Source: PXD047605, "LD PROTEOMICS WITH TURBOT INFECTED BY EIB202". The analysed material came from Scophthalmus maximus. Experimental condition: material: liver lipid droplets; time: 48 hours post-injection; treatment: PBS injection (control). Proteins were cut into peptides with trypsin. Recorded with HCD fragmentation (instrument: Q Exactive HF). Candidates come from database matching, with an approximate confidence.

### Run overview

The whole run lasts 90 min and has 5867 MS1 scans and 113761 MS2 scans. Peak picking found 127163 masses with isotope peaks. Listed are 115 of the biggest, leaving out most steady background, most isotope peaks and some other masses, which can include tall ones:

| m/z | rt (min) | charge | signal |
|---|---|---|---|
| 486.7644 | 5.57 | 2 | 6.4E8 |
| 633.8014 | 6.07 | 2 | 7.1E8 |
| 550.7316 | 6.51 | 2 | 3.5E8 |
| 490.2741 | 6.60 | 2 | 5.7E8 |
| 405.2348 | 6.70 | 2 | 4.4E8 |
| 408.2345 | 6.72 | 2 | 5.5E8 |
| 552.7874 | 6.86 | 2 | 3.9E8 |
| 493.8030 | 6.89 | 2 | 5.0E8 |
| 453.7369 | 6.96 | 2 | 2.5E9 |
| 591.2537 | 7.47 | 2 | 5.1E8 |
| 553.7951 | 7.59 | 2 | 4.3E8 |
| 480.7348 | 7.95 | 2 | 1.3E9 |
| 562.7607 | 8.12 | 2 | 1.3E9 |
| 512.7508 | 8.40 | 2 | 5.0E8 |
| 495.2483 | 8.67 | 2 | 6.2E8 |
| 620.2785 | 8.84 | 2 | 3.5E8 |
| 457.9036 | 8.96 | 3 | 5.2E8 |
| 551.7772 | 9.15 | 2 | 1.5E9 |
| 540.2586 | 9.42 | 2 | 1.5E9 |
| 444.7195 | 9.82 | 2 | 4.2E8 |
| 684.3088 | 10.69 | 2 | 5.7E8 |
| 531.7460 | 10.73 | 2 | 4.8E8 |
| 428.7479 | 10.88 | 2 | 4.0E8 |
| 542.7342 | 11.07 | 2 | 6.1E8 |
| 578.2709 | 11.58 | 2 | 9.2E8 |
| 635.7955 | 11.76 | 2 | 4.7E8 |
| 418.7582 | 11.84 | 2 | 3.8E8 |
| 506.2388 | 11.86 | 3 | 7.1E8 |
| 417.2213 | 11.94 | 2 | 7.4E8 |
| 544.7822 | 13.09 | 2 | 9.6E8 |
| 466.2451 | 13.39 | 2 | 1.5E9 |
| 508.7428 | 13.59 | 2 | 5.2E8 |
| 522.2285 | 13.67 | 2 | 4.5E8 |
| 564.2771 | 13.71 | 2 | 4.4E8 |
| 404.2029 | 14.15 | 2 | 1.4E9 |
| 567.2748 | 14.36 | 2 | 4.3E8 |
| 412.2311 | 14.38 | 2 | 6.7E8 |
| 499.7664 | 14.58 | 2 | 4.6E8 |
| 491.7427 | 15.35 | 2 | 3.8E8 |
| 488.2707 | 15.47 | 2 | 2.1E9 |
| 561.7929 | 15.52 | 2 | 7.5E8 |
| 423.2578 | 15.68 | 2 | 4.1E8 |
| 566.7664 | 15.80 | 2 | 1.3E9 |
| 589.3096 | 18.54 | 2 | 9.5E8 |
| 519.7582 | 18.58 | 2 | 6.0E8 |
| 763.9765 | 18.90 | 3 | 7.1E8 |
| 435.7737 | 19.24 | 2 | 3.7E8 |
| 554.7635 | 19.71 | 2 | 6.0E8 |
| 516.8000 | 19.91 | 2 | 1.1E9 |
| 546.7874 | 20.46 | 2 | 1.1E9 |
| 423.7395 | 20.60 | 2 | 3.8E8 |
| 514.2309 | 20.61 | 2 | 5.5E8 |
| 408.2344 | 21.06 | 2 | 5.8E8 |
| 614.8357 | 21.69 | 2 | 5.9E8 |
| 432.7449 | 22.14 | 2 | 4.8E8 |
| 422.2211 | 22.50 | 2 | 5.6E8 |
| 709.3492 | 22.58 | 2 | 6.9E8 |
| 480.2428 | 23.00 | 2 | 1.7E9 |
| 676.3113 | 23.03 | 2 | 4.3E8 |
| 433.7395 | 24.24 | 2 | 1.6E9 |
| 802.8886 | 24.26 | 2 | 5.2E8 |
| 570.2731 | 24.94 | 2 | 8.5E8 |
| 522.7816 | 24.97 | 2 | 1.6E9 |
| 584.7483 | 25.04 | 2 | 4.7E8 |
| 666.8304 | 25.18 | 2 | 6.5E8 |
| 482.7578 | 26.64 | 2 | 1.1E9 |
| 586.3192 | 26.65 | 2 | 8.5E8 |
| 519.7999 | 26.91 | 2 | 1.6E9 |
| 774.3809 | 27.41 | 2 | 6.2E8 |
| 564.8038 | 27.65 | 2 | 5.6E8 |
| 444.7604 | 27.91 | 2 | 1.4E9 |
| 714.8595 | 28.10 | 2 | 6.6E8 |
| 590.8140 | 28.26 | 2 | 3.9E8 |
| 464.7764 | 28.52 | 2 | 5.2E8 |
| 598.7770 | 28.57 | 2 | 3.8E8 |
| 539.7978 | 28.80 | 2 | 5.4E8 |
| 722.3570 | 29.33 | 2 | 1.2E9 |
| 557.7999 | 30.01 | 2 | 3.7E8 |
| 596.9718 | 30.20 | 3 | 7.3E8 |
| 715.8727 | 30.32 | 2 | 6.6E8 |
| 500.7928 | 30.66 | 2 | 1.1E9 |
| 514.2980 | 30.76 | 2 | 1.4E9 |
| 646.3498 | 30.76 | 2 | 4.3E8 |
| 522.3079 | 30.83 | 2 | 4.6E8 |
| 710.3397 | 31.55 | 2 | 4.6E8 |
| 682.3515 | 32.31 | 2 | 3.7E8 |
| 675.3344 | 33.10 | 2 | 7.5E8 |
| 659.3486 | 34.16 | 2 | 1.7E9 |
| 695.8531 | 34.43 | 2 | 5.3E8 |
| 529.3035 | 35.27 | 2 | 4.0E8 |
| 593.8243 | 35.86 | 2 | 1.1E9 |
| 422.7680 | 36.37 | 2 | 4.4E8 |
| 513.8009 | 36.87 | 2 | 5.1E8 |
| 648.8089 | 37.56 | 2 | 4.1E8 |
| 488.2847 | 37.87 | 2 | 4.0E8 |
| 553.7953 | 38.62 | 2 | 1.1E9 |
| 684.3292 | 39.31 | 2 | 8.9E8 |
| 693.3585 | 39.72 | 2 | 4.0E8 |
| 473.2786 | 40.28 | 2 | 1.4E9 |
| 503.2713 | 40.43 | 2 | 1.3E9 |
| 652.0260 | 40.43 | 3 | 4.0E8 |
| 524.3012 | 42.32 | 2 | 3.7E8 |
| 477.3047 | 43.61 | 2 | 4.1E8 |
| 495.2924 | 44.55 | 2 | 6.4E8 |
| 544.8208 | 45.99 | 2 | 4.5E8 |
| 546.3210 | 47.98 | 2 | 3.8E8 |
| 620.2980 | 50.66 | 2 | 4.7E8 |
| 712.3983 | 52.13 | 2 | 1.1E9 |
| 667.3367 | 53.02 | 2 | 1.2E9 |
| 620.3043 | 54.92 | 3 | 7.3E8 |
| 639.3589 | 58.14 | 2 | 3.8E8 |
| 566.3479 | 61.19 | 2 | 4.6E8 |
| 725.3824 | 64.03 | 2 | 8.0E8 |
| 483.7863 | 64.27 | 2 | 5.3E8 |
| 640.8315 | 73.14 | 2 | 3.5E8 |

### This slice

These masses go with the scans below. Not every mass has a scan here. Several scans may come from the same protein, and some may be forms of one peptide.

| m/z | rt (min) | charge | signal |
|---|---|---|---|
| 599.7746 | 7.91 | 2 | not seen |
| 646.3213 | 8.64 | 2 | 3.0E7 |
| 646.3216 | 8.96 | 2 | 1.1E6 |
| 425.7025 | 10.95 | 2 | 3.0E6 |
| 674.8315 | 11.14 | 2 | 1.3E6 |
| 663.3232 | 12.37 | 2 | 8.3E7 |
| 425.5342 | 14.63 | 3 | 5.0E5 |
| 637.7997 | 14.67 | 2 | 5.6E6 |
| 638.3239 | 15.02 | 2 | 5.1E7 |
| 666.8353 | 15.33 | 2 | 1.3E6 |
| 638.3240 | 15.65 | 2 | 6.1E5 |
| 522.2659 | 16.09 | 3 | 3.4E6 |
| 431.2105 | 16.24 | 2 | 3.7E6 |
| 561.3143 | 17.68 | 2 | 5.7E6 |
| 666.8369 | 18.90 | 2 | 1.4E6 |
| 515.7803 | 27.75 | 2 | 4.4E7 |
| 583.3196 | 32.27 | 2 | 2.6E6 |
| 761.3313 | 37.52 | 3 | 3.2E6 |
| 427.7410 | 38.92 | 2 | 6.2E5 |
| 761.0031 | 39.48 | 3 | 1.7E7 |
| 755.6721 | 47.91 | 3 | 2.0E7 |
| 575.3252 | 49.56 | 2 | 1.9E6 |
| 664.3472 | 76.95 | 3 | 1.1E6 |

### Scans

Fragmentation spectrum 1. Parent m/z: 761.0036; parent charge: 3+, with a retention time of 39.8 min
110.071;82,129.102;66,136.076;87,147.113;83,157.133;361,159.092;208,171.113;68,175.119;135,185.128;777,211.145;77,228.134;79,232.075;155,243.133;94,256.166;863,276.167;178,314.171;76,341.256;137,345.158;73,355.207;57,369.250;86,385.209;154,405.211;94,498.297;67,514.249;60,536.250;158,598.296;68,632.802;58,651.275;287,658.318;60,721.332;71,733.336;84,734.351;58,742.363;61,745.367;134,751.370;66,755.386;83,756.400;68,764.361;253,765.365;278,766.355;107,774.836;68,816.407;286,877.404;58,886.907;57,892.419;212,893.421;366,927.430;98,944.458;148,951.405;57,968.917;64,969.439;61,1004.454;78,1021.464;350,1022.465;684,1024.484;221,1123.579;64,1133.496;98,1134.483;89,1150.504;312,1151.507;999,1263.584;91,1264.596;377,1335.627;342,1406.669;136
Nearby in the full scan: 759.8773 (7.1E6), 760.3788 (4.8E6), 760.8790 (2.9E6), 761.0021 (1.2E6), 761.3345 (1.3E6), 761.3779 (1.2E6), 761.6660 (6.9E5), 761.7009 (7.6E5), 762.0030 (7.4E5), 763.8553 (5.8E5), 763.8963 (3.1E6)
Assigned peaks:
| m/z | ion |
|---|---|
| 110.071 | H immonium |
| 129.102 | y1-H2O |
| 147.113 | y1 |
| 159.092 | W immonium |
| 232.075 | b2 |
| 345.158 | b3 |
| 355.207 | y3 |
| 598.296 | y5 |
| 733.336 | b6 |
| 745.367 | y6 |
| 774.836 | y13(2+) |
| 816.407 | y7 |
| 886.907 | y15-NH3(2+) |
| 927.430 | y8-NH3 |
| 944.458 | y8 |
| 968.917 | y16(2+) |
Leading candidate: AC(cam)LM(ox)QIC(cam)NSGWQAFNEAHK, 0.90
Probably co-isolated: IAALEEQLDMETR, 2+, precursor 759.88. Ions: y1 175.119, b2 185.128, b3 256.166, y2 276.167, b4 369.250, y3 405.211, y4 536.250, y5 651.275, y6 764.361, y7 892.419, y8 1021.464, y9 1150.504, y10 1263.584

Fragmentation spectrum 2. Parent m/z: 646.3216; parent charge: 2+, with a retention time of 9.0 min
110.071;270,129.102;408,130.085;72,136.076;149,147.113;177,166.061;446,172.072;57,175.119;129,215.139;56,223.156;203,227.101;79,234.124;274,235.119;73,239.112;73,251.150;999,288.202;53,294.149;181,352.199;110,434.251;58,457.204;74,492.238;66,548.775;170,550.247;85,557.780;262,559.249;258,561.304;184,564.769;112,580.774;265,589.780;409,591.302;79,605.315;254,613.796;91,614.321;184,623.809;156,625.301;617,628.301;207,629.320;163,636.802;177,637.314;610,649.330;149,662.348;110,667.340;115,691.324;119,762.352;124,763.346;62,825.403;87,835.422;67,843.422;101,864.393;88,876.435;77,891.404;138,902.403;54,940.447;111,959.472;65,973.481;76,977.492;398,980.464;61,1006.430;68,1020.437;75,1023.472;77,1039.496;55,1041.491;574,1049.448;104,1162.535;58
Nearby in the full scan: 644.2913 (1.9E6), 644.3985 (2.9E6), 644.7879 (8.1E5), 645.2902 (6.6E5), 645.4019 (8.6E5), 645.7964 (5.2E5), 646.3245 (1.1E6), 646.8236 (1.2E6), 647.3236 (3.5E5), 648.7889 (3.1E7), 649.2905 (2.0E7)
Assigned peaks:
| m/z | ion |
|---|---|
| 110.071 | H immonium |
| 129.102 | y1-H2O |
| 130.085 | y1-NH3 |
| 136.076 | Y immonium |
| 147.113 | y1 |
| 223.156 | a2 |
| 239.112 | int HT |
| 251.150 | b2 |
| 294.149 | y2 |
| 352.199 | b3 |
| 457.204 | y3 |
| 557.780 | y10-CH4SO(2+) |
| 561.304 | y5-CH4SO |
| 580.774 | y10-H2O(2+) |
| 589.780 | y10(2+) |
| 614.321 | p-CH4SO(2+) |
| 625.301 | y5 |
| 637.314 | p-H2O(2+) |
| 649.330 | b6-H2O |
| 667.340 | b6 |
| 835.422 | b8 |
| 940.447 | y8 |
| 977.492 | y9-CH4SO |
| 1023.472 | y9-H2O |
| 1041.491 | y9 |
Leading candidate: IHTDTVPAYM(ox)K, 0.99

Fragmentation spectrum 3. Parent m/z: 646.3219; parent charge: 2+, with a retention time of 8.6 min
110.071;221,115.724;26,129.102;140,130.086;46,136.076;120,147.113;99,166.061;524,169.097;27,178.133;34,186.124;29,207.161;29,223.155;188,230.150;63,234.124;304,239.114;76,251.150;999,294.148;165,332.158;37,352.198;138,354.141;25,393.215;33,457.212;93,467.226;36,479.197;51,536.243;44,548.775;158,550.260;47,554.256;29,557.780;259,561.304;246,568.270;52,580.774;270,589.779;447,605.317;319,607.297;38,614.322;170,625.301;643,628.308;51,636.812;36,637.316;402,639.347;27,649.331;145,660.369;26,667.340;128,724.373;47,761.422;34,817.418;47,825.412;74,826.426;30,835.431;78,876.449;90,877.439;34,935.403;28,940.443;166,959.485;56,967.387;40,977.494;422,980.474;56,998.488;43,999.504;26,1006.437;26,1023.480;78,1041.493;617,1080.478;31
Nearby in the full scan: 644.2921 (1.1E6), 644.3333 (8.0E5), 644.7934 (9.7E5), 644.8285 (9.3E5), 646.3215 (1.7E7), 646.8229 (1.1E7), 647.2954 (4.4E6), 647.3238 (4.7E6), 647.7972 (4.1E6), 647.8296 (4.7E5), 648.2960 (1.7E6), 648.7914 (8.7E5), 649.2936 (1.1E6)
Same precursor as scan 2 and at about the same time. Shared peaks include scan 2's b8, y1, y2, y3, y5, y8, y9 and y10(2+).
Assigned peaks:
| m/z | ion |
|---|---|
| 110.071 | H immonium |
| 129.102 | y1-H2O |
| 130.086 | y1-NH3 |
| 136.076 | Y immonium |
| 147.113 | y1 |
| 169.097 | int PA |
| 223.155 | a2 |
| 230.150 | y2-CH4SO |
| 239.114 | int HT |
| 251.150 | b2 |
| 294.148 | y2 |
| 332.158 | int PAY |
| 352.198 | b3 |
| 354.141 | int HTD |
| 393.215 | y3-CH4SO |
| 457.212 | y3 |
| 467.226 | b4 |
| 479.197 | int PAYM(ox) |
| 550.260 | b5-H2O |
| 557.780 | y10-CH4SO(2+) |
| 561.304 | y5-CH4SO |
| 568.270 | b5 |
| 580.774 | y10-H2O(2+) |
| 589.779 | y10(2+) |
| 614.322 | p-CH4SO(2+) |
| 625.301 | y5 |
| 637.316 | p-H2O(2+) |
| 639.347 | a6 |
| 649.331 | b6-H2O |
| 660.369 | y6-CH4SO |
| 667.340 | b6 |
| 724.373 | y6 |
| 761.422 | y7-CH4SO |
| 817.418 | b8-H2O |
| 825.412 | y7 |
| 835.431 | b8 |
| 876.449 | y8-CH4SO |
| 940.443 | y8 |
| 977.494 | y9-CH4SO |
| 998.488 | b9 |
| 1023.480 | y9-H2O |
| 1041.493 | y9 |
Leading candidate: IHTDTVPAYM(ox)K, 0.99

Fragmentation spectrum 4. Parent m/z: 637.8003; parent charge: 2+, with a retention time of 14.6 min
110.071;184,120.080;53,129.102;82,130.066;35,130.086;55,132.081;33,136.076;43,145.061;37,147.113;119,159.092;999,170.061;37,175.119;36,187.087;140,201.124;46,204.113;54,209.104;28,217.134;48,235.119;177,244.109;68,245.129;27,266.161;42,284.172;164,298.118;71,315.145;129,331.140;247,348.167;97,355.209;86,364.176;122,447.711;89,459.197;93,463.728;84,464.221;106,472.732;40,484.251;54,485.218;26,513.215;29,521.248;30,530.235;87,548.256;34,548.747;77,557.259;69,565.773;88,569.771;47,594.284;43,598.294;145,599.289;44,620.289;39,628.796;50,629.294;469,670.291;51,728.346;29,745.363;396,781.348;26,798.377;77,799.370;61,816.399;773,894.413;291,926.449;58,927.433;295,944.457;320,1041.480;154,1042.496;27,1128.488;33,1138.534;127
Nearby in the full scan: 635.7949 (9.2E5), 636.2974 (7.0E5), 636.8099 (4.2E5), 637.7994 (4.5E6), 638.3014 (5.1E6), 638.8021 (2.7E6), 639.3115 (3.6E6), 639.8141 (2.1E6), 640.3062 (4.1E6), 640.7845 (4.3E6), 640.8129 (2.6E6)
Relative to scan 1, this peptide measures about 1006.40 Da lighter. Shared peaks include scan 1's y1, y3, y5, y6, y7 and y8.
Assigned peaks:
| m/z | ion |
|---|---|
| 110.071 | H immonium |
| 120.080 | F immonium |
| 129.102 | y1-H2O |
| 130.086 | y1-NH3 |
| 145.061 | b2 |
| 147.113 | y1 |
| 159.092 | W immonium |
| 209.104 | int AH |
| 244.109 | int GW |
| 266.161 | y2-H2O |
| 284.172 | y2 |
| 315.145 | int WQ |
| 331.140 | b3 |
| 355.209 | y3 |
| 364.176 | y6-H2O(2+) |
| 459.197 | b4 |
| 463.728 | y8-H2O(2+) |
| 464.221 | y8-NH3(2+) |
| 472.732 | y8(2+) |
| 484.251 | y4 |
| 530.235 | b5 |
| 557.259 | y9-NH3(2+) |
| 565.773 | y9(2+) |
| 594.284 | y10(2+) |
| 598.294 | y5 |
| 628.796 | p-H2O(2+) |
| 745.363 | y6 |
| 799.370 | y7-NH3 |
| 816.399 | y7 |
| 926.449 | y8-H2O |
| 927.433 | y8-NH3 |
| 944.457 | y8 |
| 1128.488 | b10 |
Leading candidate: SGWQAFNEAHK, 0.99

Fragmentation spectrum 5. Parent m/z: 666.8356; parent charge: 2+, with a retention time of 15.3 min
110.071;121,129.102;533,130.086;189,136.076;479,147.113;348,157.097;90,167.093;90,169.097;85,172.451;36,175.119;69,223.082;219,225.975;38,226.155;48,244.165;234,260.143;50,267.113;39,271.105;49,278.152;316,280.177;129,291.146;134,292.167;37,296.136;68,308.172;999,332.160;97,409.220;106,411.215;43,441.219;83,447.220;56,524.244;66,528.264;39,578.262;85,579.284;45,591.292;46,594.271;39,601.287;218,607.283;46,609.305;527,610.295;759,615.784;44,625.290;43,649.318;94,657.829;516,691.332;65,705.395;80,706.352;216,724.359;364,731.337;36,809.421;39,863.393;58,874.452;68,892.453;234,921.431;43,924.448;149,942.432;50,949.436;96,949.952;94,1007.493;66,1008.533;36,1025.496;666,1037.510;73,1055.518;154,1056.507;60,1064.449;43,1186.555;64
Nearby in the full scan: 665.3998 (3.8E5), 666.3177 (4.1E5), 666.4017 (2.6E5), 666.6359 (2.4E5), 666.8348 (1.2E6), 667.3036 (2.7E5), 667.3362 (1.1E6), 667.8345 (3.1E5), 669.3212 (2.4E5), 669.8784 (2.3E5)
Assigned peaks:
| m/z | ion |
|---|---|
| 110.071 | H immonium |
| 129.102 | y1-H2O |
| 130.086 | y1-NH3 |
| 136.076 | Y immonium |
| 147.113 | y1 |
| 169.097 | int PA |
| 260.143 | y2-H2O |
| 278.152 | y2 |
| 280.177 | a2 |
| 296.136 | int H(cam)T |
| 308.172 | b2 |
| 332.160 | int PAY |
| 409.220 | b3 |
| 411.215 | b7(2+) |
| 441.219 | y3 |
| 524.244 | b4 |
| 528.264 | b9(2+) |
| 601.287 | y10-H2O(2+) |
| 607.283 | b5-H2O |
| 609.305 | y5 |
| 610.295 | y10(2+) |
| 625.290 | b5 |
| 657.829 | p-H2O(2+) |
| 706.352 | b6-H2O |
| 724.359 | b6 |
| 809.421 | y7 |
| 874.452 | b8-H2O |
| 892.453 | b8 |
| 924.448 | y8 |
| 1007.493 | y9-H2O |
| 1025.496 | y9 |
| 1037.510 | b9-H2O |
| 1055.518 | b9 |
| 1186.555 | b10 |
Leading candidate: IH(cam)TDTVPAYMK, 0.75; or anything else, 0.25

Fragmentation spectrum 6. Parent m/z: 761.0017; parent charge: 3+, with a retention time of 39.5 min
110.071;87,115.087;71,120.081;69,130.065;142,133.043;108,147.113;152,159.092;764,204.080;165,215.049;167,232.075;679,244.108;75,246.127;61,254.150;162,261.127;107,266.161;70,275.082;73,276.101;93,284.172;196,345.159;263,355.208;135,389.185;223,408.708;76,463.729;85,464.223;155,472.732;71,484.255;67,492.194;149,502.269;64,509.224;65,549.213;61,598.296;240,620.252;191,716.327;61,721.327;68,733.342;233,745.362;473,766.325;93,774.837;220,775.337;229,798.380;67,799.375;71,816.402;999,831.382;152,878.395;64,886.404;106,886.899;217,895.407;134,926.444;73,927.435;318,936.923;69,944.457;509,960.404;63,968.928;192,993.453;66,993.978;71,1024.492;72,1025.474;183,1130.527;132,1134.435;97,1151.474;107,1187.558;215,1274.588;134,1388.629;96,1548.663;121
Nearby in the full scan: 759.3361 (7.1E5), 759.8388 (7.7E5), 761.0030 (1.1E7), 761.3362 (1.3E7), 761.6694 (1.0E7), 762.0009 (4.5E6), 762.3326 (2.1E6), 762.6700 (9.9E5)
The same precursor as scan 1 and at about the same time. Recurring here: that scan's y1, y3, y5, y6, y7, y8, y13(2+) and y16(2+).
Assigned peaks:
| m/z | ion |
|---|---|
| 110.071 | H immonium |
| 120.081 | F immonium |
| 133.043 | C(cam) immonium |
| 147.113 | y1 |
| 159.092 | W immonium |
| 204.080 | a2 |
| 232.075 | b2 |
| 244.108 | int GW |
| 261.127 | int LM(ox) |
| 266.161 | y2-H2O |
| 275.082 | int C(cam)N |
| 276.101 | int M(ox)Q |
| 284.172 | y2 |
| 345.159 | b3 |
| 355.208 | y3 |
| 389.185 | int LM(ox)Q |
| 408.708 | y7(2+) |
| 463.729 | y8-H2O(2+) |
| 464.223 | y8-NH3(2+) |
| 472.732 | y8(2+) |
| 484.255 | y4 |
| 492.194 | b4 |
| 502.269 | int LM(ox)QI |
| 549.213 | int C(cam)LM(ox)Q |
| 598.296 | y5 |
| 620.252 | b5 |
| 733.342 | b6 |
| 745.362 | y6 |
| 766.325 | y13-NH3(2+) |
| 774.837 | y13(2+) |
| 775.337 | y13(2+)+i |
| 798.380 | y7-H2O |
| 799.375 | y7-NH3 |
| 816.402 | y7 |
| 831.382 | y14(2+) |
| 886.404 | y15-H2O(2+) |
| 886.899 | y15-NH3(2+) |
| 895.407 | y15(2+) |
| 926.444 | y8-H2O |
| 927.435 | y8-NH3 |
| 936.923 | y16-CH4SO(2+) |
| 944.457 | y8 |
| 960.404 | y16-NH3(2+) |
| 968.928 | y16(2+) |
| 1025.474 | y17(2+) |
| 1130.527 | y9 |
| 1134.435 | b10-NH3 |
| 1151.474 | b10 |
| 1187.558 | y10 |
| 1274.588 | y11 |
| 1388.629 | y12 |
| 1548.663 | y13 |
Leading candidate: AC(cam)LM(ox)QIC(cam)NSGWQAFNEAHK, 0.99

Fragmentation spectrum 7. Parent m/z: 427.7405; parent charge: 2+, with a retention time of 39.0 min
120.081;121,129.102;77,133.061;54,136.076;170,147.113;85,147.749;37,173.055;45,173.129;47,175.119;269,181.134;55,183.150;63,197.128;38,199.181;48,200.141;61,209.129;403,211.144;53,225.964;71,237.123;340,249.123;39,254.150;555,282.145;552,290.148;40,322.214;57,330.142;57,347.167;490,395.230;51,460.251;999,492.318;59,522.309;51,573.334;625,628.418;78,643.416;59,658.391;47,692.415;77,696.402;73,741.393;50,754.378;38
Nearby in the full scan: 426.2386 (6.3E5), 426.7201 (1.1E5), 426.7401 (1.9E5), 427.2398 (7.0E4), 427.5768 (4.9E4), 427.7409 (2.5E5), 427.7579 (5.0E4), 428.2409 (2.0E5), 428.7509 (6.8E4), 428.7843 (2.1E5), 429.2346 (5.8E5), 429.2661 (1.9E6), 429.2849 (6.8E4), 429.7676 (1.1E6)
Assigned peaks:
| m/z | ion |
|---|---|
| 175.119 | y1 |
| 183.150 | a2 |
| 211.144 | b2 |
| 282.145 | int PPS |
| 290.148 | y2 |
| 395.230 | b4 |
| 460.251 | y4 |
| 741.393 | y7 |
Leading candidate: LPPSGLDR, 0.60; or anything else, 0.40

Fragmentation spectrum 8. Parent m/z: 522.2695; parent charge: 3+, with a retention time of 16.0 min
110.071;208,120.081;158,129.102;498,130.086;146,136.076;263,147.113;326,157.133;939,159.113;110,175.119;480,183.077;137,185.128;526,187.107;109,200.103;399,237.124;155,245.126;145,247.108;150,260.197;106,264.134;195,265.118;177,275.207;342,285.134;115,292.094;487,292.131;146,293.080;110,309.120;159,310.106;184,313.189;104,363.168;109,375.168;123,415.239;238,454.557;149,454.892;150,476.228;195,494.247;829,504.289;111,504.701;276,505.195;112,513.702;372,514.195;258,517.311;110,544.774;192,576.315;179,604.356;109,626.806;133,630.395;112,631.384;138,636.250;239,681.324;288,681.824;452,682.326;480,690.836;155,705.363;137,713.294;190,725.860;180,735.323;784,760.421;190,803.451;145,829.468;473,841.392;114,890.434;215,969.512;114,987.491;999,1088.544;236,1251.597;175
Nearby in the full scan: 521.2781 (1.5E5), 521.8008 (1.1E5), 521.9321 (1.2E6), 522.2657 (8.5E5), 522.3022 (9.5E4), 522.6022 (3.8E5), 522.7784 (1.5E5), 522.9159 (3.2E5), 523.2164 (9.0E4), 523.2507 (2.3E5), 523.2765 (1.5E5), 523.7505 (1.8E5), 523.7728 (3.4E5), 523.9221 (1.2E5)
Assigned peaks:
| m/z | ion |
|---|---|
| 129.102 | y1-H2O |
| 130.086 | y1-NH3 |
| 136.076 | Y immonium |
| 147.113 | y1 |
| 157.133 | a2 |
| 185.128 | b2 |
| 187.107 | y3-NH3(2+) |
| 200.103 | int AQ |
| 237.124 | int YT-CO |
| 247.108 | int YT-H2O |
| 264.134 | int QY-CO |
| 265.118 | int YT |
| 275.207 | y2 |
| 292.131 | int QY |
| 313.189 | b3 |
| 363.168 | int AQY |
| 494.247 | y8(2+) |
| 544.774 | y9(2+) |
| 576.315 | y4 |
| 681.324 | y11-H2O(2+) |
| 681.824 | y11-NH3(2+) |
| 682.326 | y11-NH3(2+)+i |
| 705.363 | y5 |
| 713.294 | int PGQEWD |
| 725.860 | y12(2+) |
| 890.434 | y7 |
| 987.491 | y8 |
| 1088.544 | y9 |
| 1251.597 | y10 |
Leading candidate: LAQYTPGQEWDKK selected as M+1, 0.99

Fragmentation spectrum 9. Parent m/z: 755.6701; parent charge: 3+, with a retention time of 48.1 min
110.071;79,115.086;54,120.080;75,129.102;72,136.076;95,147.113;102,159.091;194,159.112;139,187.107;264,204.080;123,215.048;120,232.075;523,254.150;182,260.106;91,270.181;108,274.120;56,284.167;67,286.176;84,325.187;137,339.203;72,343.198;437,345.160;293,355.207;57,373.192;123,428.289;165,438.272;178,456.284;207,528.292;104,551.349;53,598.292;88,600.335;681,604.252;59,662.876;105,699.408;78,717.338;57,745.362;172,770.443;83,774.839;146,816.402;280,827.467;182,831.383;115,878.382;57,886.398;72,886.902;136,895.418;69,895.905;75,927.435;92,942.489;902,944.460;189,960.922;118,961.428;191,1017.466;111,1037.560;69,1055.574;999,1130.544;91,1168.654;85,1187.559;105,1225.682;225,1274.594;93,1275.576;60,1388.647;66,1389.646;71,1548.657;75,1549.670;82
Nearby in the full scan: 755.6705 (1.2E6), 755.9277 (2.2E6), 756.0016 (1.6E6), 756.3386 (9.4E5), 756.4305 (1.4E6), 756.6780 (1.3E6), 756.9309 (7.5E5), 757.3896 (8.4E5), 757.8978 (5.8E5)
Relative to scan 6, the neutral mass is about 15.99 Da lighter. Recurring here: scan 6's y9, y10, y11, y12, y13, y13(2+), y14(2+) and y15(2+). Moved by the same mass, divided by the ion's charge: scan 6's b5 to 604.252, b6 to 717.338, y16(2+) to 960.922, y17(2+) to 1017.466.
Assigned peaks:
| m/z | ion |
|---|---|
| 110.071 | H immonium |
| 120.080 | F immonium |
| 129.102 | y1-H2O |
| 147.113 | y1 |
| 159.091 | W immonium |
| 204.080 | a2 |
| 232.075 | b2 |
| 284.167 | y2 |
| 345.160 | b3 |
| 355.207 | y3 |
| 373.192 | y6(2+) |
| 598.292 | y5 |
| 604.252 | b5 |
| 717.338 | b6 |
| 745.362 | y6 |
| 774.839 | y13(2+) |
| 816.402 | y7 |
| 831.383 | y14(2+) |
| 886.398 | y15-H2O(2+) |
| 886.902 | y15-NH3(2+) |
| 895.418 | y15(2+) |
| 927.435 | y8-NH3 |
| 944.460 | y8 |
| 960.922 | y16(2+) |
| 961.428 | y16(2+)+i |
| 1017.466 | y17(2+) |
| 1130.544 | y9 |
| 1187.559 | y10 |
| 1274.594 | y11 |
| 1388.647 | y12 |
| 1389.646 | y12+i |
| 1548.657 | y13 |
| 1549.670 | y13+i |
Leading candidate: AC(cam)LMQIC(cam)NSGWQAFNEAHK, 0.99

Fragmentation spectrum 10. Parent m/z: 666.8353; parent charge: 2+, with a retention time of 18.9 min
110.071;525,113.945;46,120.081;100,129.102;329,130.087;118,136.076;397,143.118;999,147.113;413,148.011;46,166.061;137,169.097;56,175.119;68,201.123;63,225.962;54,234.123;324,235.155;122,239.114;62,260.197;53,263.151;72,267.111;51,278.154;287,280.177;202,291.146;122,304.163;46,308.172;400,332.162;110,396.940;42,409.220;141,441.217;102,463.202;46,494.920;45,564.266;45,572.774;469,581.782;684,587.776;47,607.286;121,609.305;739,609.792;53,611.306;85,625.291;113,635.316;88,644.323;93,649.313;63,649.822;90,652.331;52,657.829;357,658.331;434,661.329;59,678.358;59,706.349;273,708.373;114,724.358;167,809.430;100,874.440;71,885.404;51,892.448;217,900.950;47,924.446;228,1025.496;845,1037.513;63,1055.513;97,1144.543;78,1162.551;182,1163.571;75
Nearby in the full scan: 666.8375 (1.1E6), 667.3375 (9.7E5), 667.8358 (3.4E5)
Assigned peaks:
| m/z | ion |
|---|---|
| 110.071 | H immonium |
| 129.102 | y1-H2O |
| 130.087 | y1-NH3 |
| 136.076 | Y immonium |
| 143.118 | a1 |
| 147.113 | y1 |
| 169.097 | int PA |
| 201.123 | int TV |
| 239.114 | int HT |
| 278.154 | y2 |
| 280.177 | a2 |
| 308.172 | b2 |
| 332.162 | int PAY |
| 409.220 | b3 |
| 441.217 | y3 |
| 463.202 | int PAYM |
| 572.774 | y10-H2O(2+) |
| 581.782 | y10(2+) |
| 607.286 | b5-H2O |
| 609.305 | y5 |
| 625.291 | b5 |
| 657.829 | p-H2O(2+) |
| 658.331 | p-NH3(2+) |
| 706.349 | b6-H2O |
| 708.373 | y6 |
| 724.358 | b6 |
| 809.430 | y7 |
| 874.440 | b8-H2O |
| 892.448 | b8 |
| 924.446 | y8 |
| 1025.496 | y9 |
| 1037.513 | b9-H2O |
| 1055.513 | b9 |
| 1144.543 | y10-H2O |
| 1162.551 | y10 |
Leading candidate: (cam)-IHTDTVPAYMK, 0.75; or anything else, 0.25

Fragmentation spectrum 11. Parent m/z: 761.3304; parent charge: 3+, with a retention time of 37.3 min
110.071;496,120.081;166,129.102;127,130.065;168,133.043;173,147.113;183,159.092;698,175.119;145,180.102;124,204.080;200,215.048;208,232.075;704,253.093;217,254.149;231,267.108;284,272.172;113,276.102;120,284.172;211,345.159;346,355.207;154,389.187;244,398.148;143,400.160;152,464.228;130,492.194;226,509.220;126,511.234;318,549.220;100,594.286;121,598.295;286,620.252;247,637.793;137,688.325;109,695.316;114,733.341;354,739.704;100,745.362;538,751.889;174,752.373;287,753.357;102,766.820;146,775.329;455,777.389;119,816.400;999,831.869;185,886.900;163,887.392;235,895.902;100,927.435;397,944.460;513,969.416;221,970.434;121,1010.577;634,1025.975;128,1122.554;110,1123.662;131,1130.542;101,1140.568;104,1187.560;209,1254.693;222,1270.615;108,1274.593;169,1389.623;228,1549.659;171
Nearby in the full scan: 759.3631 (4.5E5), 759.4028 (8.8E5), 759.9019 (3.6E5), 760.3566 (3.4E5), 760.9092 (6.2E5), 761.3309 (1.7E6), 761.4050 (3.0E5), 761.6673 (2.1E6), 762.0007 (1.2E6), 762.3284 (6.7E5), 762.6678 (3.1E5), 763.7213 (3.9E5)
Relative to scan 1, the neutral mass is about 0.98 Da heavier. Recurring here: that scan's b3, b6, y1, y3, y5, y6, y7 and y8. Shifted by that mass, divided by the ion's charge: that scan's y13(2+) to 775.329, y16(2+) to 969.416.
Assigned peaks:
| m/z | ion |
|---|---|
| 110.071 | H immonium |
| 120.081 | F immonium |
| 129.102 | y1-H2O |
| 133.043 | C(cam) immonium |
| 147.113 | y1 |
| 159.092 | W immonium |
| 204.080 | a2 |
| 232.075 | b2 |
| 276.102 | int M(ox)Q |
| 284.172 | y2 |
| 345.159 | b3 |
| 355.207 | y3 |
| 389.187 | int LM(ox)Q |
| 492.194 | b4 |
| 549.220 | int C(cam)LM(ox)Q |
| 594.286 | y10(2+) |
| 598.295 | y5 |
| 620.252 | b5 |
| 637.793 | y11(2+) |
| 695.316 | y12(2+) |
| 733.341 | b6 |
| 745.362 | y6 |
| 766.820 | y13-NH3(2+) |
| 775.329 | y13(2+) |
| 816.400 | y7 |
| 831.869 | y14(2+) |
| 886.900 | y15-H2O(2+) |
| 887.392 | y15-NH3(2+) |
| 895.902 | y15(2+) |
| 927.435 | y8-NH3 |
| 944.460 | y8 |
| 969.416 | y16(2+) |
| 1130.542 | y9 |
| 1187.560 | y10 |
| 1274.593 | y11 |
| 1389.623 | y12 |
| 1549.659 | y13 |
Leading candidate: AC(cam)LM(ox)QIC(cam)N(deam)SGWQAFNEAHK, 0.99

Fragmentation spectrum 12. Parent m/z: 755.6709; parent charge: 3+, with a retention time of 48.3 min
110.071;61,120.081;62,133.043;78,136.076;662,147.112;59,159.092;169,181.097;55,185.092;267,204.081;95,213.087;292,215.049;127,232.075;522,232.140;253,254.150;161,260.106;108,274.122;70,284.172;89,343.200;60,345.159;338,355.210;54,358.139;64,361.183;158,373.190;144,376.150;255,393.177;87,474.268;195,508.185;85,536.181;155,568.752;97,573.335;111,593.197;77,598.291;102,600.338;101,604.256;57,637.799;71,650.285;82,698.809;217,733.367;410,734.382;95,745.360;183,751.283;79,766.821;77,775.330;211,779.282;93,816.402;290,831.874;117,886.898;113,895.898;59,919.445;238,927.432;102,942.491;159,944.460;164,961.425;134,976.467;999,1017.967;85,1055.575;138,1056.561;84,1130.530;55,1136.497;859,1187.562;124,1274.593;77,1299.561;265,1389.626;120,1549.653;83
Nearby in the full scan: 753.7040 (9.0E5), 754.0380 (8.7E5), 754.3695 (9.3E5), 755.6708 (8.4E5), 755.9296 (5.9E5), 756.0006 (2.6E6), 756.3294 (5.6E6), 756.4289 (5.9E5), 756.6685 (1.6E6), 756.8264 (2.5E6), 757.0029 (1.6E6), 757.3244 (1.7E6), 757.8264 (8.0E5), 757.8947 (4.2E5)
The same precursor as scan 9 and at about the same time. The peaks in common include that scan's y5, y6, y6(2+), y7, y8, y9, y10 and y11.
Assigned peaks:
| m/z | ion |
|---|---|
| 110.071 | H immonium |
| 120.081 | F immonium |
| 133.043 | C(cam) immonium |
| 147.112 | y1 |
| 159.092 | W immonium |
| 204.081 | a2 |
| 232.075 | b2 |
| 284.172 | y2 |
| 345.159 | b3 |
| 355.210 | y3 |
| 373.190 | y6(2+) |
| 598.291 | y5 |
| 604.256 | b5 |
| 637.799 | y11(2+) |
| 745.360 | y6 |
| 816.402 | y7 |
| 886.898 | y15-NH3(2+) |
| 927.432 | y8-NH3 |
| 944.460 | y8 |
| 1130.530 | y9 |
| 1187.562 | y10 |
| 1274.593 | y11 |
Leading candidate: AC(cam)LMQIC(cam)NSGWQAFNEAHK, 0.99

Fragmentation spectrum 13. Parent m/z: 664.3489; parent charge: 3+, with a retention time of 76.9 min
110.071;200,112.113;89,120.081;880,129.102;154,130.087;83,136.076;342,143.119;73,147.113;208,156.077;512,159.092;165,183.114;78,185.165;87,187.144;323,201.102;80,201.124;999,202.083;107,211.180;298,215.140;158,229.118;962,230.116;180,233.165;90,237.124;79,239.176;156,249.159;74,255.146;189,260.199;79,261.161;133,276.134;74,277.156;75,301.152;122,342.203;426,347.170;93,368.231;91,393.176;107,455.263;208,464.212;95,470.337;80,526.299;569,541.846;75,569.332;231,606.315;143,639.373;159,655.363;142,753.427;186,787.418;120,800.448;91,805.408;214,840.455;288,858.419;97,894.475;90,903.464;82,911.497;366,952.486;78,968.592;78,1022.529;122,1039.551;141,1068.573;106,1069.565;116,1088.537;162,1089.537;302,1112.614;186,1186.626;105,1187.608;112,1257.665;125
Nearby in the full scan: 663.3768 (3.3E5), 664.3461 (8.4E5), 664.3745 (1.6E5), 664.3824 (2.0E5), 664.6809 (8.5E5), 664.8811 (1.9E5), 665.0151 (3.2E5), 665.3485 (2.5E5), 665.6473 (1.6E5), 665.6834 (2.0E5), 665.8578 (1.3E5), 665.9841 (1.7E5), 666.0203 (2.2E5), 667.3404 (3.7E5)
Assigned peaks:
| m/z | ion |
|---|---|
| 110.071 | H immonium |
| 120.081 | F immonium |
| 136.076 | Y immonium |
| 156.077 | y1 |
| 201.124 | a2 |
| 202.083 | int SN |
| 229.118 | b2 |
| 249.159 | int LY-CO |
| 255.146 | y2 |
| 276.134 | int FQ |
| 277.156 | int LY |
| 301.152 | int TQA |
| 342.203 | b3 |
| 347.170 | int QAF |
| 368.231 | y3 |
| 393.176 | int YTQ |
| 455.263 | y4 |
| 464.212 | int YTQA |
| 526.299 | y5 |
| 606.315 | b5 |
| 753.427 | y7 |
| 805.408 | b7 |
| 840.455 | y8 |
| 894.475 | y9-NH3 |
| 911.497 | y9 |
| 952.486 | b8 |
| 1022.529 | y10-NH3 |
| 1039.551 | y10 |
| 1186.626 | y11 |
| 1257.665 | y12 |
Leading candidate: DLLYTQAFQASNIASLVH, 0.99

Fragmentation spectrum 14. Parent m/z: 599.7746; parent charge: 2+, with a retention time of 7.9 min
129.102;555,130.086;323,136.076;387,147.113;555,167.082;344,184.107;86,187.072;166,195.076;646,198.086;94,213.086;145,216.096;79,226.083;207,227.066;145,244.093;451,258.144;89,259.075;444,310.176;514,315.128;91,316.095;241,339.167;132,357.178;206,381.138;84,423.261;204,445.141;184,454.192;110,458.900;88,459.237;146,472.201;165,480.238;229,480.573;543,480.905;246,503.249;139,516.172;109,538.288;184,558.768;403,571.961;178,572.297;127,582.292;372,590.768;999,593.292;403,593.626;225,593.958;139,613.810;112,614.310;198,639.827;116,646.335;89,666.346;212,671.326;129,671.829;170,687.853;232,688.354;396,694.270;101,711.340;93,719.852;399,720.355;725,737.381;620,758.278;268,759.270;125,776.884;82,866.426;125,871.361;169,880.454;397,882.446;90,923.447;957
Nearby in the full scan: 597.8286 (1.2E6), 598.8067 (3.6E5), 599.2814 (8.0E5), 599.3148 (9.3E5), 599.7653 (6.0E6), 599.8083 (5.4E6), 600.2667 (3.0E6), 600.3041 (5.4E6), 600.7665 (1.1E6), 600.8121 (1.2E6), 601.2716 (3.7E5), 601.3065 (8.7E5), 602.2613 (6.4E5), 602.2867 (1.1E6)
Assigned peaks:
| m/z | ion |
|---|---|
| 129.102 | y1-H2O |
| 130.086 | y1-NH3 |
| 136.076 | Y immonium |
| 147.113 | y1 |
| 187.072 | int GE |
| 216.096 | int QD-CO |
| 244.093 | int QD |
| 259.075 | b2-NH3 |
| 310.176 | y2 |
| 315.128 | int AQD |
| 316.095 | b3-NH3 |
| 357.178 | int QDI |
| 423.261 | y3 |
| 445.141 | b4-NH3 |
| 516.172 | b5-NH3 |
| 538.288 | y4 |
| 590.768 | p-H2O(2+) |
| 666.346 | y5 |
| 720.355 | y6-NH3 |
| 737.381 | y6 |
| 758.278 | b7-H2O |
| 866.426 | y7 |
| 871.361 | b8-H2O |
| 923.447 | y8 |
Leading candidate: QM(ox)GEAQDIYK, 0.99

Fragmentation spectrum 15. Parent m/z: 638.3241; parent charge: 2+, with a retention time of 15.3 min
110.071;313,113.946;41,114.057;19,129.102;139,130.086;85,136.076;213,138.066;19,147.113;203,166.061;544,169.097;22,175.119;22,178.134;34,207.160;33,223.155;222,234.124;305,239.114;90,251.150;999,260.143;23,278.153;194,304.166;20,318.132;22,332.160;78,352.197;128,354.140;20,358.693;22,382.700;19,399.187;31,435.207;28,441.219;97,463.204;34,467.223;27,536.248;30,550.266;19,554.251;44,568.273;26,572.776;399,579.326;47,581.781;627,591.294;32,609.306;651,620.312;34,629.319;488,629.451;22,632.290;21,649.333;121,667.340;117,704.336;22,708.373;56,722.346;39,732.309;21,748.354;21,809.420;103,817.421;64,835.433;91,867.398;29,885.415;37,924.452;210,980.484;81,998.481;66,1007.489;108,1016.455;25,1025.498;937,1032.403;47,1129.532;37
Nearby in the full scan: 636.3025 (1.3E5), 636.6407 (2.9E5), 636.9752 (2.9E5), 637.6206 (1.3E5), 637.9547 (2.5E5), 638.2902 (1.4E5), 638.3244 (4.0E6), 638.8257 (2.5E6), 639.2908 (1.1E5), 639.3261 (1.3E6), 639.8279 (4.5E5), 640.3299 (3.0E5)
Against scan 2, the neutral mass is about 15.99 Da lighter. Recurring here: scan 2's b2, b3, b6, b8 and y1. Shifted by that mass: scan 2's y2 to 278.153, y3 to 441.219, y5 to 609.306, y8 to 924.452, y9 to 1025.498.
Assigned peaks:
| m/z | ion |
|---|---|
| 110.071 | H immonium |
| 129.102 | y1-H2O |
| 130.086 | y1-NH3 |
| 136.076 | Y immonium |
| 147.113 | y1 |
| 169.097 | int PA |
| 223.155 | a2 |
| 239.114 | int HT |
| 251.150 | b2 |
| 260.143 | y2-H2O |
| 278.153 | y2 |
| 318.132 | int TDT |
| 332.160 | int PAY |
| 352.197 | b3 |
| 354.140 | int HTD |
| 382.700 | b7(2+) |
| 441.219 | y3 |
| 463.204 | int PAYM |
| 467.223 | b4 |
| 550.266 | b5-H2O |
| 568.273 | b5 |
| 572.776 | y10-H2O(2+) |
| 581.781 | y10(2+) |
| 609.306 | y5 |
| 629.319 | p-H2O(2+) |
| 649.333 | b6-H2O |
| 667.340 | b6 |
| 708.373 | y6 |
| 809.420 | y7 |
| 817.421 | b8-H2O |
| 835.433 | b8 |
| 924.452 | y8 |
| 980.484 | b9-H2O |
| 1007.489 | y9-H2O |
| 1025.498 | y9 |
| 1129.532 | b10 |
Leading candidate: IHTDTVPAYMK, 0.99

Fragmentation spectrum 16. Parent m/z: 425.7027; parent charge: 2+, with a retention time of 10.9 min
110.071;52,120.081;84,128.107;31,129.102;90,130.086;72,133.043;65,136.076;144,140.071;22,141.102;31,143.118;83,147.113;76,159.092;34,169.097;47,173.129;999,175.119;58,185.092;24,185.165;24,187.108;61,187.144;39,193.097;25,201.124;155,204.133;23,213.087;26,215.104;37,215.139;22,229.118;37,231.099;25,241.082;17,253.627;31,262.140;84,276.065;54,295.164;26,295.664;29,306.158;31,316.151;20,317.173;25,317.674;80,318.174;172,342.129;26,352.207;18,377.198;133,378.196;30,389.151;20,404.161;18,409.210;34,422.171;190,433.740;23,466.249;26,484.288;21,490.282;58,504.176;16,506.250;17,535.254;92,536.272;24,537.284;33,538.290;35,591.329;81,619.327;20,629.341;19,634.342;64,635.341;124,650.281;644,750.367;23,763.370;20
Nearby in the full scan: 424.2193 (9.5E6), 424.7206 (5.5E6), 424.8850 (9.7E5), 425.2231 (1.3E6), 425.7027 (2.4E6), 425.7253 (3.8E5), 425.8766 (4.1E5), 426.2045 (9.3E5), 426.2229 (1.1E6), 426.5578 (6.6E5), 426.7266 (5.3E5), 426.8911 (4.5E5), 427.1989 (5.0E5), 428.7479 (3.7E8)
Assigned peaks:
| m/z | ion |
|---|---|
| 129.102 | y1-H2O |
| 130.086 | y1-NH3 |
| 133.043 | C(cam) immonium |
| 147.113 | y1 |
| 173.129 | a2 |
| 201.124 | b2 |
| 229.118 | int ID |
| 262.140 | y2 |
| 276.065 | int C(cam)D |
| 316.151 | b3 |
| 389.151 | int DIC(cam) |
| 404.161 | y3-H2O |
| 422.171 | y3 |
| 504.176 | int DIC(cam)D |
| 535.254 | y4 |
| 650.281 | y5 |
| 763.370 | y6 |
Leading candidate: SIDIC(cam)DK, 0.99

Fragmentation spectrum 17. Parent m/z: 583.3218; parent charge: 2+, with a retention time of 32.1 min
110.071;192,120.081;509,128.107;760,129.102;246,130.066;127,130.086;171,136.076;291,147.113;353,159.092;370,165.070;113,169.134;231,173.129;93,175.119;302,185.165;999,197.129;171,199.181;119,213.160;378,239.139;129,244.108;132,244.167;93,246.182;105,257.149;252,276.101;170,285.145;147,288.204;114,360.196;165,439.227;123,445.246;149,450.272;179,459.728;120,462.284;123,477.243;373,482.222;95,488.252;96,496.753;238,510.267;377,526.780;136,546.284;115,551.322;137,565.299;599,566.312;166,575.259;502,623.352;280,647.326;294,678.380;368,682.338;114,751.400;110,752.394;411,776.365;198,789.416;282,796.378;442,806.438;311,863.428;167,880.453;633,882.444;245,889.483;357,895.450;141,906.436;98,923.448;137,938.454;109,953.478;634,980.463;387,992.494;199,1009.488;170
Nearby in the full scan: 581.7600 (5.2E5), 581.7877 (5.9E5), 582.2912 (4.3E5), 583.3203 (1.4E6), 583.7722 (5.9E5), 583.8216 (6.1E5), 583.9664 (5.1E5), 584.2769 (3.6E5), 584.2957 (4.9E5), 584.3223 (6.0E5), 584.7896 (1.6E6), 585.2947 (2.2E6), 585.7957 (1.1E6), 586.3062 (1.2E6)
Assigned peaks:
| m/z | ion |
|---|---|
| 120.081 | F immonium |
| 129.102 | y1-H2O |
| 130.086 | y1-NH3 |
| 147.113 | y1 |
| 185.165 | a2 |
| 213.160 | b2 |
| 246.182 | y2 |
| 360.196 | b3 |
| 445.246 | y8-CH4SO(2+) |
| 450.272 | y4 |
| 477.243 | y8(2+) |
| 488.252 | b4 |
| 526.780 | y9(2+) |
| 551.322 | p-CH4SO(2+) |
| 565.299 | y5 |
| 678.380 | y6 |
| 789.416 | y7-NH3 |
| 806.438 | y7 |
| 889.483 | y8-CH4SO |
| 953.478 | y8 |
Leading candidate: LVM(ox)QLN(deam)GFVK, 0.99

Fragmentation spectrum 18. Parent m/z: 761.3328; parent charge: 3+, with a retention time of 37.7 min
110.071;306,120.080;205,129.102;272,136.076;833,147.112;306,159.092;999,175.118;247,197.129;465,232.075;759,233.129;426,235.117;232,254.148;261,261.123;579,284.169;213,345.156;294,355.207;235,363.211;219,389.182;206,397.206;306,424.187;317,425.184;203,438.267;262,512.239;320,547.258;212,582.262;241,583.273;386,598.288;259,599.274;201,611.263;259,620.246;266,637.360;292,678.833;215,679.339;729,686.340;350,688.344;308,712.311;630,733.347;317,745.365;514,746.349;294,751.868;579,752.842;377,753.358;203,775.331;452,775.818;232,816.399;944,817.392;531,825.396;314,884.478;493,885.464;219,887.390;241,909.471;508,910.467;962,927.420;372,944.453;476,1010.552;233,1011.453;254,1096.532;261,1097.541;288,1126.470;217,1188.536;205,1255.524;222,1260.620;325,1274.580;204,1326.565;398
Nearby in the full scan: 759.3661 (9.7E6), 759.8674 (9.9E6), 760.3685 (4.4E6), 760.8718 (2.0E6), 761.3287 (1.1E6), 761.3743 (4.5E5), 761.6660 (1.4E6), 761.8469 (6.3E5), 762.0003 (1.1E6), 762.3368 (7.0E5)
Same precursor as scan 11 and at about the same time. Shared peaks include that scan's y2, y3, y5, y6, y7, y8, y11 and y13(2+).
Assigned peaks:
| m/z | ion |
|---|---|
| 110.071 | H immonium |
| 120.080 | F immonium |
| 129.102 | y1-H2O |
| 147.112 | y1 |
| 159.092 | W immonium |
| 232.075 | b2 |
| 284.169 | y2 |
| 345.156 | b3 |
| 355.207 | y3 |
| 389.182 | int LM(ox)Q |
| 598.288 | y5 |
| 620.246 | b5 |
| 733.347 | b6 |
| 745.365 | y6 |
| 775.331 | y13(2+) |
| 816.399 | y7 |
| 887.390 | y15-NH3(2+) |
| 927.420 | y8-NH3 |
| 944.453 | y8 |
| 1274.580 | y11 |
Leading candidate: AC(cam)LM(ox)QIC(cam)N(deam)SGWQAFNEAHK, 0.90

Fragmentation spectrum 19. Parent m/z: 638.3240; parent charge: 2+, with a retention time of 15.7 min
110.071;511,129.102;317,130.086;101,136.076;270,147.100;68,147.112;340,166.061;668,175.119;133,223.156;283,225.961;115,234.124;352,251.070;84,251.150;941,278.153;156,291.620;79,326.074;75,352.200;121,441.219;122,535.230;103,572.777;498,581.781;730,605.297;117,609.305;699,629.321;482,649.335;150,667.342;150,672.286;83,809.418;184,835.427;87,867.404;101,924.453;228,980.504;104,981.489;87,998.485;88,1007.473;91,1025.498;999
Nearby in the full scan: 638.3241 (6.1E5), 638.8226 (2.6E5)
The same precursor as scan 15 and at about the same time. The peaks in common include that scan's y1, y2, y3, y5, y7, y8, y9 and y10(2+).
Assigned peaks:
| m/z | ion |
|---|---|
| 110.071 | H immonium |
| 129.102 | y1-H2O |
| 130.086 | y1-NH3 |
| 136.076 | Y immonium |
| 147.112 | y1 |
| 223.156 | a2 |
| 251.150 | b2 |
| 278.153 | y2 |
| 352.200 | b3 |
| 441.219 | y3 |
| 572.777 | y10-H2O(2+) |
| 581.781 | y10(2+) |
| 609.305 | y5 |
| 629.321 | p-H2O(2+) |
| 649.335 | b6-H2O |
| 667.342 | b6 |
| 809.418 | y7 |
| 835.427 | b8 |
| 924.453 | y8 |
| 998.485 | b9 |
| 1007.473 | y9-H2O |
| 1025.498 | y9 |
Leading candidate: IHTDTVPAYMK, 0.99

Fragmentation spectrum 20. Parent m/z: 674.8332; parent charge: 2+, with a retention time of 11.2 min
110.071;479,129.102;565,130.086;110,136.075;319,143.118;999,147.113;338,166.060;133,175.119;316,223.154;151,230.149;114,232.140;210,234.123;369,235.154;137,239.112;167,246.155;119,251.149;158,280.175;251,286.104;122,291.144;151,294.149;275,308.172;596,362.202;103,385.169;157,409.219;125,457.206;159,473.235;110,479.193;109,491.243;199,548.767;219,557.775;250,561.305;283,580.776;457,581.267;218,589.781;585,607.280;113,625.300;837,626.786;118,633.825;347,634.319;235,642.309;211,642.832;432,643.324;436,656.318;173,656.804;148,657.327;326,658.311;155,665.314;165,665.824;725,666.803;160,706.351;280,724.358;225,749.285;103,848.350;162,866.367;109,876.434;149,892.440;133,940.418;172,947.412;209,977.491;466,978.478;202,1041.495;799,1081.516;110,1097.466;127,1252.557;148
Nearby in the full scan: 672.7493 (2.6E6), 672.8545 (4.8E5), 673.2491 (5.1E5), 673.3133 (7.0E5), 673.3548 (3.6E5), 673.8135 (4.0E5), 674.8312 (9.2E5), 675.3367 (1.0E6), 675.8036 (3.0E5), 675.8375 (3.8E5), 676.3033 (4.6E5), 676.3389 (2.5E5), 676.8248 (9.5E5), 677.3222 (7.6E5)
Compared with scan 3, this peptide measures about 57.02 Da heavier. The peaks in common include scan 3's y1, y2, y3, y9 and y10(2+). Shifted by that mass: that scan's b2 to 308.172, b3 to 409.219, b5 to 625.300, b6 to 724.358, b8 to 892.440.
Assigned peaks:
| m/z | ion |
|---|---|
| 110.071 | H immonium |
| 129.102 | y1-H2O |
| 130.086 | y1-NH3 |
| 136.075 | Y immonium |
| 143.118 | a1 |
| 147.113 | y1 |
| 230.149 | y2-CH4SO |
| 239.112 | int HT |
| 280.175 | a2 |
| 294.149 | y2 |
| 308.172 | b2 |
| 409.219 | b3 |
| 457.206 | y3 |
| 479.193 | int PAYM(ox) |
| 561.305 | y5-CH4SO |
| 580.776 | y10-H2O(2+) |
| 581.267 | y10-NH3(2+) |
| 589.781 | y10(2+) |
| 607.280 | b5-H2O |
| 625.300 | b5 |
| 642.832 | p-CH4SO(2+) |
| 665.824 | p-H2O(2+) |
| 706.351 | b6-H2O |
| 724.358 | b6 |
| 892.440 | b8 |
| 977.491 | y9-CH4SO |
| 1041.495 | y9 |
Leading candidate: (cam)-IHTDTVPAYM(ox)K, 0.65; or IH(cam)TDTVPAYM(ox)K, 0.10; or anything else, 0.25
The fragments leave the site open.

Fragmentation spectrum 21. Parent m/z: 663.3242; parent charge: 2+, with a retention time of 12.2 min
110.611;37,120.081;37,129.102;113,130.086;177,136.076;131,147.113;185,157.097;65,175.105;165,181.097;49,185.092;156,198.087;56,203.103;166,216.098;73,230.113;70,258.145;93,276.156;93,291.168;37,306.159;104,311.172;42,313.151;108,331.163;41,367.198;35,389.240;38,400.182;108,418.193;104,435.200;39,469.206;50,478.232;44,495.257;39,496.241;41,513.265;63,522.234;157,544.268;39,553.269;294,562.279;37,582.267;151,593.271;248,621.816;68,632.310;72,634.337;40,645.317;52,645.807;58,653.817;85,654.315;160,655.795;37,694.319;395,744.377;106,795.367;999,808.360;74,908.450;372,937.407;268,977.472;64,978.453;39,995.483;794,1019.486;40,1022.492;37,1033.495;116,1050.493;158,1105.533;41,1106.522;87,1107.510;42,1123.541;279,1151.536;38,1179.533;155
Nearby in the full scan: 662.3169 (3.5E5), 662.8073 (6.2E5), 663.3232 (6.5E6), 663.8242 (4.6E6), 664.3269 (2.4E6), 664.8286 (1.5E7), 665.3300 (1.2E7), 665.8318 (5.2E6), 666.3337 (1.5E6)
Assigned peaks:
| m/z | ion |
|---|---|
| 185.092 | b2-H2O |
| 198.087 | int QS-H2O |
| 203.103 | b2 |
| 216.098 | int QS |
| 230.113 | int TQ |
| 306.159 | y2 |
| 313.151 | b3-H2O |
| 331.163 | b3 |
| 400.182 | b4-H2O |
| 418.193 | b4 |
| 435.200 | y3 |
| 513.265 | b5-H2O |
| 522.234 | y4 |
| 553.269 | y10-H2O(2+) |
| 562.279 | y10(2+) |
| 593.271 | y5 |
| 654.315 | p-H2O(2+) |
| 694.319 | y6 |
| 795.367 | y7 |
| 908.450 | y8 |
| 977.472 | y9-H2O |
| 978.453 | y9-NH3 |
| 995.483 | y9 |
| 1105.533 | y10-H2O |
| 1106.522 | y10-NH3 |
| 1123.541 | y10 |
Leading candidate: TTQSLTTASEMR, 0.99

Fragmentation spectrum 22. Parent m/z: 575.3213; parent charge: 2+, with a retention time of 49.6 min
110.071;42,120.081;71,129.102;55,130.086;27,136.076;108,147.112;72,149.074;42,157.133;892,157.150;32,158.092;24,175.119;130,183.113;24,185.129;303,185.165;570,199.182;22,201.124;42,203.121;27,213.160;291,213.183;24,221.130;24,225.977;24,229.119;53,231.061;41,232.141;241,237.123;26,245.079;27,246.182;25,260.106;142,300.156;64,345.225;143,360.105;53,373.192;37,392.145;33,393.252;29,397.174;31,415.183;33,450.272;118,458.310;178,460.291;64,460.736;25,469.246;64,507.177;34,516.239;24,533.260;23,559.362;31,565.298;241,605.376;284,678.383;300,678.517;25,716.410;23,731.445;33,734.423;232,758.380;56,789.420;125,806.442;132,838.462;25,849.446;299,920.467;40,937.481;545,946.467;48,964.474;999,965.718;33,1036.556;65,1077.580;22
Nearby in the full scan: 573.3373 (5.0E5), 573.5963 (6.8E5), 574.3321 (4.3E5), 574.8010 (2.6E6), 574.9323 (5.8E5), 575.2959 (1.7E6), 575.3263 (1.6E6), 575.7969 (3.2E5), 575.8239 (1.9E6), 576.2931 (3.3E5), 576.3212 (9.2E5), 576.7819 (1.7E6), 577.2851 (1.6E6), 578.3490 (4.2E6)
Relative to scan 17, this peptide measures about 16.00 Da lighter. Shared peaks include scan 17's b2, y1, y2, y4, y5, y6 and y7. Moved by the same mass, divided by the ion's charge: scan 17's y8 to 937.481, y8(2+) to 469.246.
Assigned peaks:
| m/z | ion |
|---|---|
| 120.081 | F immonium |
| 129.102 | y1-H2O |
| 130.086 | y1-NH3 |
| 147.112 | y1 |
| 185.165 | a2 |
| 213.160 | b2 |
| 246.182 | y2 |
| 373.192 | int MQL |
| 393.252 | y3 |
| 450.272 | y4 |
| 460.736 | y8-NH3(2+) |
| 469.246 | y8(2+) |
| 565.298 | y5 |
| 678.383 | y6 |
| 789.420 | y7-NH3 |
| 806.442 | y7 |
| 937.481 | y8 |
| 1036.556 | y9 |
Leading candidate: LVMQLN(deam)GFVK, 0.99

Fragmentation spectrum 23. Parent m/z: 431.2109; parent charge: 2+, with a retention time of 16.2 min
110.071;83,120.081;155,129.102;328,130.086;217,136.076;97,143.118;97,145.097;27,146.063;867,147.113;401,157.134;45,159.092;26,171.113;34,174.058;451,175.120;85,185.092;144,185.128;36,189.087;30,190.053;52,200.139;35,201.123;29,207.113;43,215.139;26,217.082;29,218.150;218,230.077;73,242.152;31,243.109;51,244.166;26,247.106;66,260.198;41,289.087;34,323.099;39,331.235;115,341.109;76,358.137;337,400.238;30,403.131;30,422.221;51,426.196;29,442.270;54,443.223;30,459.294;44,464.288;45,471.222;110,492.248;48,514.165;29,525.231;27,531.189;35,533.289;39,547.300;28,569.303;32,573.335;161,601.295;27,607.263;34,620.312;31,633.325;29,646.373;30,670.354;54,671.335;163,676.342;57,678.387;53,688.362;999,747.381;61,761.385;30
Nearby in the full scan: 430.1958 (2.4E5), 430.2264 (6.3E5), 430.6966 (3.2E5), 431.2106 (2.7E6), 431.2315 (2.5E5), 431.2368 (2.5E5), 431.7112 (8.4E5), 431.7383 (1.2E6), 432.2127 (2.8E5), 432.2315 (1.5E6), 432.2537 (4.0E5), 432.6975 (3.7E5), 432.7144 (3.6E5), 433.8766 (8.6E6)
Assigned peaks:
| m/z | ion |
|---|---|
| 129.102 | y1-H2O |
| 130.086 | y1-NH3 |
| 146.063 | a1 |
| 147.113 | y1 |
| 157.134 | int IA-CO |
| 174.058 | b1 |
| 185.128 | int IA |
| 200.139 | y2-H2O |
| 201.123 | y2-NH3 |
| 218.150 | y2 |
| 230.077 | int DN |
| 242.152 | int QI |
| 243.109 | int NQ |
| 289.087 | b2 |
| 331.235 | y3 |
| 358.137 | int DNQ |
| 403.131 | b3 |
| 442.270 | y4-NH3 |
| 459.294 | y4 |
| 471.222 | int DNQI |
| 514.165 | b4-NH3 |
| 531.189 | b4 |
| 573.335 | y5 |
| 670.354 | y6-H2O |
| 671.335 | y6-NH3 |
| 688.362 | y6 |
Leading candidate: (ac)-MDNQIAK, 0.99

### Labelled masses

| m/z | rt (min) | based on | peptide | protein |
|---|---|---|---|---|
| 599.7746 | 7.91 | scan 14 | QM(ox)GEAQDIYK | a variant or close relative of Uncharacterized protein (A0A8D3DIM4) |
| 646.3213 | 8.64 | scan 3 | IHTDTVPAYM(ox)K | Uncharacterized protein (A0A8D3DIM4) |
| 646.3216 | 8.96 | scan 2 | IHTDTVPAYM(ox)K | Uncharacterized protein (A0A8D3DIM4) |
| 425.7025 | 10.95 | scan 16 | SIDIC(cam)DK | a variant or close relative of Uncharacterized protein (A0A8D3DIM4) |
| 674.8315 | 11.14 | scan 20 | (cam)-IHTDTVPAYM(ox)K (uncertain) | Uncharacterized protein (A0A8D3DIM4), if the peptide is right |
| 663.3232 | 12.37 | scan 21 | TTQSLTTASEMR | Uncharacterized protein (A0A8D3DIM4) |
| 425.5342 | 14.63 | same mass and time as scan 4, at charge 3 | SGWQAFNEAHK | Uncharacterized protein (A0A8D3DIM4) |
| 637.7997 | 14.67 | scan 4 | SGWQAFNEAHK | Uncharacterized protein (A0A8D3DIM4) |
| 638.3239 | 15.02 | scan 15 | IHTDTVPAYMK | Uncharacterized protein (A0A8D3DIM4) |
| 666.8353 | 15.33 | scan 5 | IH(cam)TDTVPAYMK (uncertain) | Uncharacterized protein (A0A8D3DIM4), if the peptide is right |
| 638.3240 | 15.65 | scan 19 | IHTDTVPAYMK | Uncharacterized protein (A0A8D3DIM4) |
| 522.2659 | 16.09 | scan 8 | LAQYTPGQEWDKK selected as M+1 | a variant or close relative of Uncharacterized protein (A0A8D3DIM4) |
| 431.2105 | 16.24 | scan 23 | (ac)-MDNQIAK | Uncharacterized protein (A0A8D3DIM4) |
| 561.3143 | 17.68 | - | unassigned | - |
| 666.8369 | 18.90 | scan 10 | (cam)-IHTDTVPAYMK (uncertain) | Uncharacterized protein (A0A8D3DIM4), if the peptide is right |
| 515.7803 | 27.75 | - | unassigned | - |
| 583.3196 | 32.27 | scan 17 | LVM(ox)QLN(deam)GFVK | a variant or close relative of Uncharacterized protein (A0A8D3DIM4) |
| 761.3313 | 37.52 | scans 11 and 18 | AC(cam)LM(ox)QIC(cam)N(deam)SGWQAFNEAHK | Uncharacterized protein (A0A8D3DIM4) |
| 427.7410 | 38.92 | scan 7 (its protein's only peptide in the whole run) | LPPSGLDR (uncertain) | Arf-GAP with Rho-GAP domain, ANK repeat and PH domain-containing protein 1-like (A0A8D3B045), if the peptide is right (rests on one peptide) |
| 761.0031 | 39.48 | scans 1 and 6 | AC(cam)LM(ox)QIC(cam)NSGWQAFNEAHK | Uncharacterized protein (A0A8D3DIM4) |
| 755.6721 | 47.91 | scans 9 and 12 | AC(cam)LMQIC(cam)NSGWQAFNEAHK | Uncharacterized protein (A0A8D3DIM4) |
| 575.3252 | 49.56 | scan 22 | LVMQLN(deam)GFVK | a variant or close relative of Uncharacterized protein (A0A8D3DIM4) |
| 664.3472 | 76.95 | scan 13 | DLLYTQAFQASNIASLVH | a variant or close relative of Uncharacterized protein (A0A8D3DIM4) |

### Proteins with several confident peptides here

- Scans 1, 2, 3, 4, 6, 8, 9, 11, 12, 13, 14, 15, 16, 17, 18, 19, 21, 22 and 23: 10 peptides of Uncharacterized protein (LOC118299030, A0A8D3DIM4) or of its close relatives. Scans 5, 10 and 20 may belong here too.